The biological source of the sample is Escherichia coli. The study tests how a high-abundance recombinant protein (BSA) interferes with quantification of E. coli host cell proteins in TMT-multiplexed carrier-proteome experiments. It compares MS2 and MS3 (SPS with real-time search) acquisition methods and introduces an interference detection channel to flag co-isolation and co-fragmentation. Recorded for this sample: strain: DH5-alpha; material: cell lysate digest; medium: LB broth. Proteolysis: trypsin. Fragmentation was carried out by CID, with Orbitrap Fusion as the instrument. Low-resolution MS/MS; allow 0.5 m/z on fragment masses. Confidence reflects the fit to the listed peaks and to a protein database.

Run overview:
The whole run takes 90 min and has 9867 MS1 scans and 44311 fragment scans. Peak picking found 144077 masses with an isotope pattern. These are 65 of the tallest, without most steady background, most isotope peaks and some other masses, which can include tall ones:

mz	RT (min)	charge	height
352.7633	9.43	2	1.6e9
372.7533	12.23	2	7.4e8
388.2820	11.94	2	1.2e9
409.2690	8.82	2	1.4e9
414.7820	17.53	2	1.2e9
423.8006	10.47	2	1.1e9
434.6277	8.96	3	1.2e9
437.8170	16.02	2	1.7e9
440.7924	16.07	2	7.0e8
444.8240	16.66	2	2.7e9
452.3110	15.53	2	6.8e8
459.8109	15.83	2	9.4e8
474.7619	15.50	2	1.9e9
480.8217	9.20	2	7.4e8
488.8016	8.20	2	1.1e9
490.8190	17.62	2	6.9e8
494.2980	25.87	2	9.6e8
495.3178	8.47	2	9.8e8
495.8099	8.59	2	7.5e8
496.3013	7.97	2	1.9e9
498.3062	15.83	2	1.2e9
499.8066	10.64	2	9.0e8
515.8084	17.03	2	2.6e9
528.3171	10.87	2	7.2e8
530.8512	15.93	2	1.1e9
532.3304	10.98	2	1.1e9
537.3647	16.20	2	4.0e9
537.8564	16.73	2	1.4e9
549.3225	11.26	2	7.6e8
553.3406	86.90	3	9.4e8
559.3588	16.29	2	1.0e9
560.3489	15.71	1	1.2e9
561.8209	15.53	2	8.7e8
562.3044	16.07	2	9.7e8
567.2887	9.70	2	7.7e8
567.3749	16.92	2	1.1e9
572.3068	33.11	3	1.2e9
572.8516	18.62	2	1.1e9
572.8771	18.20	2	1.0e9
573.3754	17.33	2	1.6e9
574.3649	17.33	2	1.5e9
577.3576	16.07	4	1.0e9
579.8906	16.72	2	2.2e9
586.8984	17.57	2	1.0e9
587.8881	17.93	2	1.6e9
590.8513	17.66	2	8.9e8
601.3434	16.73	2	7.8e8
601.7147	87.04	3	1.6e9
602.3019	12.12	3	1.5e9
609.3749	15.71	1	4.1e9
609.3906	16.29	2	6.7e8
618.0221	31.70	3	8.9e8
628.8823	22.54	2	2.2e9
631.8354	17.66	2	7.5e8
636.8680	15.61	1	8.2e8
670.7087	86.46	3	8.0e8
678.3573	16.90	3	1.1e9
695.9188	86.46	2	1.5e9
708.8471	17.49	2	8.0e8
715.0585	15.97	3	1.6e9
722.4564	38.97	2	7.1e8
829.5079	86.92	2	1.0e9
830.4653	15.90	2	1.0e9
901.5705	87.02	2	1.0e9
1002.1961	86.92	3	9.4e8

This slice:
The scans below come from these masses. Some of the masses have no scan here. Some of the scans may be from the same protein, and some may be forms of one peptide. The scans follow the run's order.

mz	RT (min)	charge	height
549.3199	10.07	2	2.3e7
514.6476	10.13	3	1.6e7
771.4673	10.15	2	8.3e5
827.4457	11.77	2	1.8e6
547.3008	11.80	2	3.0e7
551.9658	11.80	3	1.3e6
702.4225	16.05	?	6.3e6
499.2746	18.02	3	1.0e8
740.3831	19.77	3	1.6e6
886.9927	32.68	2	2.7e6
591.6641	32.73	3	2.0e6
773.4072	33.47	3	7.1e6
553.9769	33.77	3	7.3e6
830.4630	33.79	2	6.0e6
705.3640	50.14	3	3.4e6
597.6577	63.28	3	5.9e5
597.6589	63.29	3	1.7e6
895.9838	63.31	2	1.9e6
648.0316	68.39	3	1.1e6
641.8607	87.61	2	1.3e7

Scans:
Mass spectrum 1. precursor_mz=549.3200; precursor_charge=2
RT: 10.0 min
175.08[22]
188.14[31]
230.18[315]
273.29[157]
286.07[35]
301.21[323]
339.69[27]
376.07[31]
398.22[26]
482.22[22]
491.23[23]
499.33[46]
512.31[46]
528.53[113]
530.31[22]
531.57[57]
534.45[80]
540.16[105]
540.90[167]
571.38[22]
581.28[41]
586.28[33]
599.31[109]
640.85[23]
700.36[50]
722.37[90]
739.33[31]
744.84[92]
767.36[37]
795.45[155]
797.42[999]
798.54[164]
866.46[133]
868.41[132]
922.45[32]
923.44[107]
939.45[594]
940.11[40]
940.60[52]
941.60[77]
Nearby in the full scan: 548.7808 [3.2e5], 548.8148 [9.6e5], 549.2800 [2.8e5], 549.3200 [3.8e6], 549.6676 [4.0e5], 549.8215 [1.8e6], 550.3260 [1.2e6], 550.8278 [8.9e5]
Match: [TMT6plex]-APNSPVAGR
Confidence: 0.99
Source protein: Phosphate acetyltransferase (pta, P0A9M8)
Peak assignments:
mz,ion
175.08,y1
499.33,y5
586.28,y6
700.36,y7
797.42,y8
301.21,b1
398.22,b2
512.31,b3
599.31,b4
795.45,b6
866.46,b7
923.44,b8
286.07,y3-NH3
482.22,y5-NH3
581.28,b4-H2O
273.29,a1
571.38,a4
767.36,a6
540.16,precursor-H2O 2+
798.54,y8 isotope

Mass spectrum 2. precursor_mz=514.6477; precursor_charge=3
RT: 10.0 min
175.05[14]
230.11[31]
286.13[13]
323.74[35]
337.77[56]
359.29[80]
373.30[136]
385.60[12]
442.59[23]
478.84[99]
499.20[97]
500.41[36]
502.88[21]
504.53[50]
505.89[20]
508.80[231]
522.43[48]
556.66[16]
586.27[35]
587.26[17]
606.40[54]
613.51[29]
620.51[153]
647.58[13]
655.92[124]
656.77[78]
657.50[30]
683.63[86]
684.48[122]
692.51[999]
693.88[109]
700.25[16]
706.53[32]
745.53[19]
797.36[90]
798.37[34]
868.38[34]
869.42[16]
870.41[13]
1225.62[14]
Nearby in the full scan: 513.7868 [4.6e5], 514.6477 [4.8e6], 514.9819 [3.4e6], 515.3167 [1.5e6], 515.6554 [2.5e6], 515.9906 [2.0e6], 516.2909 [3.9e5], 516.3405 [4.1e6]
Against scan 1, this peptide measures about 444.30 Da heavier. Shared peaks include scan 1's y1, y5, y6, y7 and y8. Shifted by that mass: scan 1's b1 to 745.53 (b3 here).
Match: [TMT6plex]-SK[TMT6plex]APNSPVAGR
Confidence: 0.99
Source protein: Phosphate acetyltransferase (pta, P0A9M8)
Peak assignments:
mz,ion
175.05,y1
499.20,y5
586.27,y6
700.25,y7
797.36,y8
868.38,y9
1225.62,y10
613.51,y10 2+
337.77,b2 2+
745.53,b3
373.30,b3 2+
478.84,b5 2+
522.43,b6 2+
620.51,b8 2+
655.92,b9 2+
684.48,b10 2+
657.50,b2-NH3
508.80,precursor-H2O 3+
587.26,y6 isotope
798.37,y8 isotope
869.42,y9 isotope

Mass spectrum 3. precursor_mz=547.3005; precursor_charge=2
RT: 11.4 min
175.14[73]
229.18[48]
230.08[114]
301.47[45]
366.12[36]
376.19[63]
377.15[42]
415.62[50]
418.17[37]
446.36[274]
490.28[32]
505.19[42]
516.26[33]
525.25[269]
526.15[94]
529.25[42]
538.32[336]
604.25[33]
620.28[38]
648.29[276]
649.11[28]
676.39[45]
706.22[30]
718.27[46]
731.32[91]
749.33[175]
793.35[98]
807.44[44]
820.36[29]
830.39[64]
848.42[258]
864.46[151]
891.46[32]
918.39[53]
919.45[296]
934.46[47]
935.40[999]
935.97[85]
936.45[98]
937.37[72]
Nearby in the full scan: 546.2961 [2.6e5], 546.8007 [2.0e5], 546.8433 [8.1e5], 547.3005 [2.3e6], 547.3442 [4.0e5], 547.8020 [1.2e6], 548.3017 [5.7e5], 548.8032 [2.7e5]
Match: [TMT6plex]-GMTETVAR
Confidence: 0.99
Source protein: Phosphate acetyltransferase (pta, P0A9M8)
Peak assignments:
mz,ion
175.14,y1
446.36,y4
676.39,y6
807.44,y7
418.17,b2
648.29,b4
749.33,b5
848.42,b6
919.45,b7
229.18,y2-NH3
731.32,b5-H2O
830.39,b6-H2O
620.28,a4
891.46,a7
538.32,precursor-H2O 2+
649.11,b4 isotope

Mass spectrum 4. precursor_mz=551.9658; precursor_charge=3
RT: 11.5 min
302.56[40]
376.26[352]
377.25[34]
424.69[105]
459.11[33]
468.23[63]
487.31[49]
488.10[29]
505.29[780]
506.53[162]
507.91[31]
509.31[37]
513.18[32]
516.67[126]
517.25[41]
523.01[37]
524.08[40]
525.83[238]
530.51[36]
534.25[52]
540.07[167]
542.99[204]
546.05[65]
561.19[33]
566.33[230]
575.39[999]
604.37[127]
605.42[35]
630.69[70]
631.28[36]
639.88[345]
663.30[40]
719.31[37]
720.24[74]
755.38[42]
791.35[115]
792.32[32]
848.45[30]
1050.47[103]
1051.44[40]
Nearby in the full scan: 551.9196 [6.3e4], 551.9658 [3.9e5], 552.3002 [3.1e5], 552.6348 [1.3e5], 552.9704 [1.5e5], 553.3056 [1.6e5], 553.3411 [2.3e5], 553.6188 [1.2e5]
Match: [TMT6plex]-STGTSGAGSDVEK[TMT6plex]
Confidence: 0.99
Source protein: Phosphate acetyltransferase (pta, P0A9M8)
Peak assignments:
mz,ion
376.26,y1
505.29,y2
604.37,y3
719.31,y4
540.07,y9 2+
663.30,b5
720.24,b6
791.35,b7
848.45,b8
424.69,b8 2+
1050.47,b10
525.83,b10 2+
575.39,b11 2+
639.88,b12 2+
516.67,b10-H2O 2+
566.33,b11-H2O 2+
377.25,y1 isotope
605.42,y3 isotope
792.32,b7 isotope
1051.44,b10 isotope

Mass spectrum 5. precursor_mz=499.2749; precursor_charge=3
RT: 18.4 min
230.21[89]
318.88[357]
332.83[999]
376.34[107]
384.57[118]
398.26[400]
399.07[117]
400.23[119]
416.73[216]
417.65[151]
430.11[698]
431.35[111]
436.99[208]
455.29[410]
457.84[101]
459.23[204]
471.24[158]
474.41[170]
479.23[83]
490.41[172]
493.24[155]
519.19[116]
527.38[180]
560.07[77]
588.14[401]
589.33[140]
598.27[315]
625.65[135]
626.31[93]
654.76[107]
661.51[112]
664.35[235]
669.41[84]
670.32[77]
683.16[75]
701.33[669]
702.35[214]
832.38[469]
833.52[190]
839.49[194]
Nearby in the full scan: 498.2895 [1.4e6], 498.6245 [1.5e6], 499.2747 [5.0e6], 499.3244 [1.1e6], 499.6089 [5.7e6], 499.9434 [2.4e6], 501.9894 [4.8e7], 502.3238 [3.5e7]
Match: [TMT6plex]-SIPHMLEHFR
Confidence: 0.99
Source protein: Phosphate acetyltransferase (pta, P0A9M8)
Peak assignments:
mz,ion
459.23,y3
230.21,y3 2+
701.33,y5
832.38,y6
416.73,y6 2+
430.11,b2
527.38,b3
664.35,b4
332.83,b4 2+
398.26,b5 2+
519.19,b7 2+
661.51,b9 2+
588.14,y4 or b8 2+
493.24,precursor-H2O 3+
702.35,y5 isotope
833.52,y6 isotope

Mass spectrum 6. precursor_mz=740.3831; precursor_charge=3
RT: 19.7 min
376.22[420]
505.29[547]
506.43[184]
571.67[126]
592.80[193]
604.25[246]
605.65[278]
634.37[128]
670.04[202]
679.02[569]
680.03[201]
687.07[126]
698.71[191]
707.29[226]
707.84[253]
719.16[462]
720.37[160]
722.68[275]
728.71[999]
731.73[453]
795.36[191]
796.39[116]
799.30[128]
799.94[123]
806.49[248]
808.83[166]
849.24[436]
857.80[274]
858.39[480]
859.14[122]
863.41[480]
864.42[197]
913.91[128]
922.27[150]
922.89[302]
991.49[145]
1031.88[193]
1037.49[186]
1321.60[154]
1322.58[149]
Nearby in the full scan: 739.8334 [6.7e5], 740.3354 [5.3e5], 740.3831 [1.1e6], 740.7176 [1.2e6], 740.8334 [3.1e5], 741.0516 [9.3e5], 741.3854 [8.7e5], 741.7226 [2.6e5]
Relative to scan 4, this peptide measures about 565.25 Da heavier. Recurring here: that scan's y1, y2 and y3. Moved by the same mass, divided by the ion's charge: that scan's b10 2+ to 808.83 (b15 2+ here), b11 2+ to 858.39 (b16 2+ here), b12 2+ to 922.89 (b17 2+ here).
Match: [TMT6plex]-AMLSYSTGTSGAGSDVEK[TMT6plex]
Confidence: 0.90
Source protein: Phosphate acetyltransferase (pta, P0A9M8)
Peak assignments:
mz,ion
376.22,y1
505.29,y2
604.25,y3
806.49,y5
863.41,y6
991.49,y8
795.36,b5
571.67,b9 2+
679.02,b12 2+
707.84,b13 2+
808.83,b15 2+
858.39,b16 2+
922.89,b17 2+
634.37,b11-H2O 2+
799.30,b15-H2O 2+
506.43,y2 isotope
796.39,b5 isotope

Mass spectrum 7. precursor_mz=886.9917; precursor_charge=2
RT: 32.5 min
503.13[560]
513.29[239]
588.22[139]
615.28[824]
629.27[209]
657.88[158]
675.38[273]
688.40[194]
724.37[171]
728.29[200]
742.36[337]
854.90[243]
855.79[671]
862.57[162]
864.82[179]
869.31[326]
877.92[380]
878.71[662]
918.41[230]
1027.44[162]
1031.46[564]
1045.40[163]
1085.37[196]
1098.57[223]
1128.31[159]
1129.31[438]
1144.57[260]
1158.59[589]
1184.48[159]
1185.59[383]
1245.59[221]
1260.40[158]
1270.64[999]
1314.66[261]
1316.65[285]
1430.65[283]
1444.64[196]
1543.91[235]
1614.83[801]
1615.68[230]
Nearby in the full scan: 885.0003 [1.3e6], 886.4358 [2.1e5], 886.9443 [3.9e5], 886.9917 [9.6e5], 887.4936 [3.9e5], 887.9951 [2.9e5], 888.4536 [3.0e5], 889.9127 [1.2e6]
Match: [TMT6plex]-LNATIINEGDINTR
Confidence: 0.99
Source protein: Phosphate acetyltransferase (pta, P0A9M8)
Peak assignments:
mz,ion
503.13,y4
675.38,y6
918.41,y8
1031.46,y9
1144.57,y10
1245.59,y11
1316.65,y12
1430.65,y13
629.27,b4
742.36,b5
1098.57,b8
1270.64,b10
724.37,b5-H2O
877.92,precursor-H2O 2+

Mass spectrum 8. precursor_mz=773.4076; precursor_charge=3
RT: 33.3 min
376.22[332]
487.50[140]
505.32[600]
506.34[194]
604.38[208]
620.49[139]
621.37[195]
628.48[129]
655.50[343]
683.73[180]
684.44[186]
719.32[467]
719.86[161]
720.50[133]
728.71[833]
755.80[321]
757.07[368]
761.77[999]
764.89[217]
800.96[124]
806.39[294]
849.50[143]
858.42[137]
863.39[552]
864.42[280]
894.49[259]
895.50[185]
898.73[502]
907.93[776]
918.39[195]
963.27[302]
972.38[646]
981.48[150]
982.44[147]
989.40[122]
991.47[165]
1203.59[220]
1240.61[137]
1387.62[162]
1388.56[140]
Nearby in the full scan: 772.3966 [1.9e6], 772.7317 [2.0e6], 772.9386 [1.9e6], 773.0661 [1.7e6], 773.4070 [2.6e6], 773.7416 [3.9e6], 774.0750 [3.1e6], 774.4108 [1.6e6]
Compared with scan 6, this peptide measures about 99.07 Da heavier. The peaks in common include scan 6's y1, y2, y3, y5, y6 and y8. Shifted by that mass, divided by the ion's charge: scan 6's b5 to 894.49 (b6 here), b12 2+ to 728.71 (b13 2+ here), b13 2+ to 757.07 (b14 2+ here), b16 2+ to 907.93 (b17 2+ here), b17 2+ to 972.38 (b18 2+ here).
Match: [TMT6plex]-VAMLSYSTGTSGAGSDVEK[TMT6plex]
Confidence: 0.99
Source protein: Phosphate acetyltransferase (pta, P0A9M8)
Peak assignments:
mz,ion
376.22,y1
505.32,y2
604.38,y3
719.32,y4
806.39,y5
863.39,y6
991.47,y8
894.49,b6
981.48,b7
1240.61,b10
728.71,b13 2+
757.07,b14 2+
907.93,b17 2+
972.38,b18 2+
655.50,b11-H2O 2+
683.73,b12-H2O 2+
898.73,b17-H2O 2+
719.86,b13-H2O 2+ or b13-NH3 2+
506.34,y2 isotope
864.42,y6 isotope
895.50,b6 isotope

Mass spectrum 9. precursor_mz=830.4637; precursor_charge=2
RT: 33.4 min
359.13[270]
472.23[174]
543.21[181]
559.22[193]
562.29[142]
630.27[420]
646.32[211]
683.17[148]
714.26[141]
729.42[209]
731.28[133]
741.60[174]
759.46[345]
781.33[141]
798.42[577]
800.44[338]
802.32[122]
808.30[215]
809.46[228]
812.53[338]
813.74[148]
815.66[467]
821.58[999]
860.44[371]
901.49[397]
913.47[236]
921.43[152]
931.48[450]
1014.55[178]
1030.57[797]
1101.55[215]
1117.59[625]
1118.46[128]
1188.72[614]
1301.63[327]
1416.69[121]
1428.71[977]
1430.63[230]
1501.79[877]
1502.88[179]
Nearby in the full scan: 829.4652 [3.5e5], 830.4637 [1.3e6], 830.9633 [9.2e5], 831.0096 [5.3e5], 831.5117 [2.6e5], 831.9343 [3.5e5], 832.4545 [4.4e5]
Match: [TMT6plex]-ELSSLTAVSPVDGR
Confidence: 0.99
Source protein: Adenylosuccinate lyase (purB, P0AB89)
Peak assignments:
mz,ion
543.21,y5
630.27,y6
729.42,y7
800.44,y8
901.49,y9
1014.55,y10
1101.55,y11
1188.72,y12
1301.63,y13
359.13,b1
472.23,b2
559.22,b3
646.32,b4
759.46,b5
860.44,b6
931.48,b7
1030.57,b8
1117.59,b9
1428.71,b12
913.47,b7-H2O
821.58,precursor-H2O 2+
1118.46,b9 isotope

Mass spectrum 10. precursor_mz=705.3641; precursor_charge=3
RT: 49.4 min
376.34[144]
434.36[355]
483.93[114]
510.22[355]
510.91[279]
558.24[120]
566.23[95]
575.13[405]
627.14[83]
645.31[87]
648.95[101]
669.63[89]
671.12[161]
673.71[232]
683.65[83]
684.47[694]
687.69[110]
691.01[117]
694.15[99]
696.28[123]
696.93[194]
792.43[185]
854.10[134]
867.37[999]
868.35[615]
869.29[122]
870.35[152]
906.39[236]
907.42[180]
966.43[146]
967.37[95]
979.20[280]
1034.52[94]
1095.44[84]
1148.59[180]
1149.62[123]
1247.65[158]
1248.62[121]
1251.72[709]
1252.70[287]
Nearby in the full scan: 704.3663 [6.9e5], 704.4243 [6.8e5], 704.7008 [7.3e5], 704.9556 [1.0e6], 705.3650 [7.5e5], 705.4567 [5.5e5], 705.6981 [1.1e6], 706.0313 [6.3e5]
Match: [TMT6plex]-SLQSFNLEVPVDDHER
Confidence: 0.99
Source protein: Phosphate acetyltransferase (pta, P0A9M8)
Peak assignments:
mz,ion
671.12,y5
867.37,y7
434.36,y7 2+
966.43,y8
483.93,y8 2+
1095.44,y9
558.24,b3
645.31,b4
792.43,b5
510.22,b7 2+
1148.59,b8
575.13,b8 2+
1247.65,b9
906.39,b6 or b14 2+
868.35,y7 isotope
967.37,y8 isotope
1149.62,b8 isotope
1248.62,b9 isotope

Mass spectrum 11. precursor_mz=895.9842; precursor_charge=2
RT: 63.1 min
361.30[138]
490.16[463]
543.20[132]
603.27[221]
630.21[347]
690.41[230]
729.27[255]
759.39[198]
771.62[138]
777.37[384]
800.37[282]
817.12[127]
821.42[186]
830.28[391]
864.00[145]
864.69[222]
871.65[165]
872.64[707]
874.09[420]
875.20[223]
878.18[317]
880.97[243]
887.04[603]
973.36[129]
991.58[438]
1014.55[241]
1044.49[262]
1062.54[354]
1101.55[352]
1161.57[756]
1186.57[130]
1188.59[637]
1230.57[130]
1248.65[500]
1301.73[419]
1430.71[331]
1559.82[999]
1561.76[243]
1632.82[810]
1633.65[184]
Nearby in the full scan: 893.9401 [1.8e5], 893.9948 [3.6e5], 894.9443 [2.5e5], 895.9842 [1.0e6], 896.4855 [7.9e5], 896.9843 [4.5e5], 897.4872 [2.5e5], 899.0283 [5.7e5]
Compared with scan 9, this peptide measures about 131.04 Da heavier. The peaks in common include scan 9's y5, y6, y7, y8, y10, y11, y12 and y13. Moved by the same mass: that scan's b1 to 490.16 (b2 here), b2 to 603.27 (b3 here), b3 to 690.41 (b4 here), b4 to 777.37 (b5 here), b6 to 991.58 (b7 here).
Match: [TMT6plex]-MELSSLTAVSPVDGR
Confidence: 0.99
Source protein: Adenylosuccinate lyase (purB, P0AB89)
Peak assignments:
mz,ion
543.20,y5
630.21,y6
729.27,y7
800.37,y8
1014.55,y10
1101.55,y11
1188.59,y12
1301.73,y13
1430.71,y14
361.30,b1
490.16,b2
603.27,b3
690.41,b4
777.37,b5
991.58,b7
1062.54,b8
1161.57,b9
1248.65,b10
1559.82,b13
759.39,b5-H2O
973.36,b7-H2O
1044.49,b8-H2O
1230.57,b10-H2O
887.04,precursor-H2O 2+

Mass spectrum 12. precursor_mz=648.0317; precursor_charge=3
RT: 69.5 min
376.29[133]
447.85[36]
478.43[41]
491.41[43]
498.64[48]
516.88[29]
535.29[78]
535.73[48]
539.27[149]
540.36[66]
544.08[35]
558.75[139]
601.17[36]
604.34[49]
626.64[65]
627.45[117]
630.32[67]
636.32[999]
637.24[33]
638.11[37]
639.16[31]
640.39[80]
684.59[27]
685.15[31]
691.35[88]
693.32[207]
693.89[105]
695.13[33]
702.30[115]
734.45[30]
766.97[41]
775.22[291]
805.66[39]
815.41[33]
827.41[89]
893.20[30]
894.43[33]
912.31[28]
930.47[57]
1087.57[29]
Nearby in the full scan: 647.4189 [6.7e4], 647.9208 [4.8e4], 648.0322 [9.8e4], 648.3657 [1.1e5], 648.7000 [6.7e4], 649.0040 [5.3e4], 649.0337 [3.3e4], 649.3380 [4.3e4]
Match: [TMT6plex]-IFPDLNTGNTTYK[TMT6plex]
Confidence: 0.90
Source protein: Phosphate acetyltransferase (pta, P0A9M8)
Peak assignments:
mz,ion
376.29,y1
539.27,y2
640.39,y3
815.41,b5
1087.57,b8
693.32,b11-H2O 2+
775.22,b12-H2O 2+
702.30,b4 or b11 2+
540.36,y2 isotope

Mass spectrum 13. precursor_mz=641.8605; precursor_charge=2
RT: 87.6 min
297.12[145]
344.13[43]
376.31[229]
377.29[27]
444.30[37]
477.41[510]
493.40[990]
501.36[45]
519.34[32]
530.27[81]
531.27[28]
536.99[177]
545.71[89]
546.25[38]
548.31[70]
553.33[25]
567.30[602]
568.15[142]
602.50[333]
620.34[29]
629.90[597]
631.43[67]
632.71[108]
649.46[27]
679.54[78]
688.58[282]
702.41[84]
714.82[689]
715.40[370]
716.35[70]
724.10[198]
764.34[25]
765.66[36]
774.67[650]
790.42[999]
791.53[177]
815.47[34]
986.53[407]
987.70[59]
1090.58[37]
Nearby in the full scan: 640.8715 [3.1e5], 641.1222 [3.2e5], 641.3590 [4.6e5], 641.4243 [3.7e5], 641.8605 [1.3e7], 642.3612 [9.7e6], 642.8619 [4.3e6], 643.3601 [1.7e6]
Match: [TMT6plex]-AFATGLPVFM
Confidence: 0.60
Source protein: Phosphate acetyltransferase (pta, P0A9M8), if the peptide is right
Peak assignments:
mz,ion
297.12,y2
493.40,y4
764.34,y7
519.34,b3
620.34,b4
790.42,b6
986.53,b8
501.36,b3-H2O
602.50,b4-H2O
649.46,a5
632.71,precursor-H2O 2+
791.53,b6 isotope
987.70,b8 isotope

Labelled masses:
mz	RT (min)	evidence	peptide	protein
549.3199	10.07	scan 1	[TMT6plex]-APNSPVAGR	pta
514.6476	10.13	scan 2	[TMT6plex]-SK[TMT6plex]APNSPVAGR	pta
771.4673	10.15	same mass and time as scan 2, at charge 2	[TMT6plex]-SK[TMT6plex]APNSPVAGR	pta
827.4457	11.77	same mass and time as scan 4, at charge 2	[TMT6plex]-STGTSGAGSDVEK[TMT6plex]	pta
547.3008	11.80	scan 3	[TMT6plex]-GMTETVAR	pta
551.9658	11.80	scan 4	[TMT6plex]-STGTSGAGSDVEK[TMT6plex]	pta
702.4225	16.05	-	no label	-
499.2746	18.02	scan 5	[TMT6plex]-SIPHMLEHFR	pta
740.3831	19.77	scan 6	[TMT6plex]-AMLSYSTGTSGAGSDVEK[TMT6plex]	pta
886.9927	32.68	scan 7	[TMT6plex]-LNATIINEGDINTR	pta
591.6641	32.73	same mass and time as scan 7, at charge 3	[TMT6plex]-LNATIINEGDINTR	pta
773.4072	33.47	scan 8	[TMT6plex]-VAMLSYSTGTSGAGSDVEK[TMT6plex]	pta
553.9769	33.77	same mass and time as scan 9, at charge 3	[TMT6plex]-ELSSLTAVSPVDGR	purB
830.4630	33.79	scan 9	[TMT6plex]-ELSSLTAVSPVDGR	purB
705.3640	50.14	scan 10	[TMT6plex]-SLQSFNLEVPVDDHER	pta
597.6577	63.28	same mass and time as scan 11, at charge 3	[TMT6plex]-MELSSLTAVSPVDGR	purB
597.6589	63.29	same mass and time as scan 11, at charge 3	[TMT6plex]-MELSSLTAVSPVDGR	purB
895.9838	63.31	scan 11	[TMT6plex]-MELSSLTAVSPVDGR	purB
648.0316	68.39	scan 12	[TMT6plex]-IFPDLNTGNTTYK[TMT6plex]	pta
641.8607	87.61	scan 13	[TMT6plex]-AFATGLPVFM (uncertain)	pta, if the peptide is right

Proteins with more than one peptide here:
- Scans 1, 2, 3, 4, 5, 6, 7, 8, 10 and 12: 10 peptides of Phosphate acetyltransferase (pta, P0A9M8). These scans cover residues 239-252, 263-272, 342-357, 480-487, 586-604, 638-648 and 653-665 of its 714 residues. Scan 13 may belong here too.
- Scans 9 and 11: 2 peptides of Adenylosuccinate lyase (purB, P0AB89). These scans cover residues 1-15 of its 456 residues.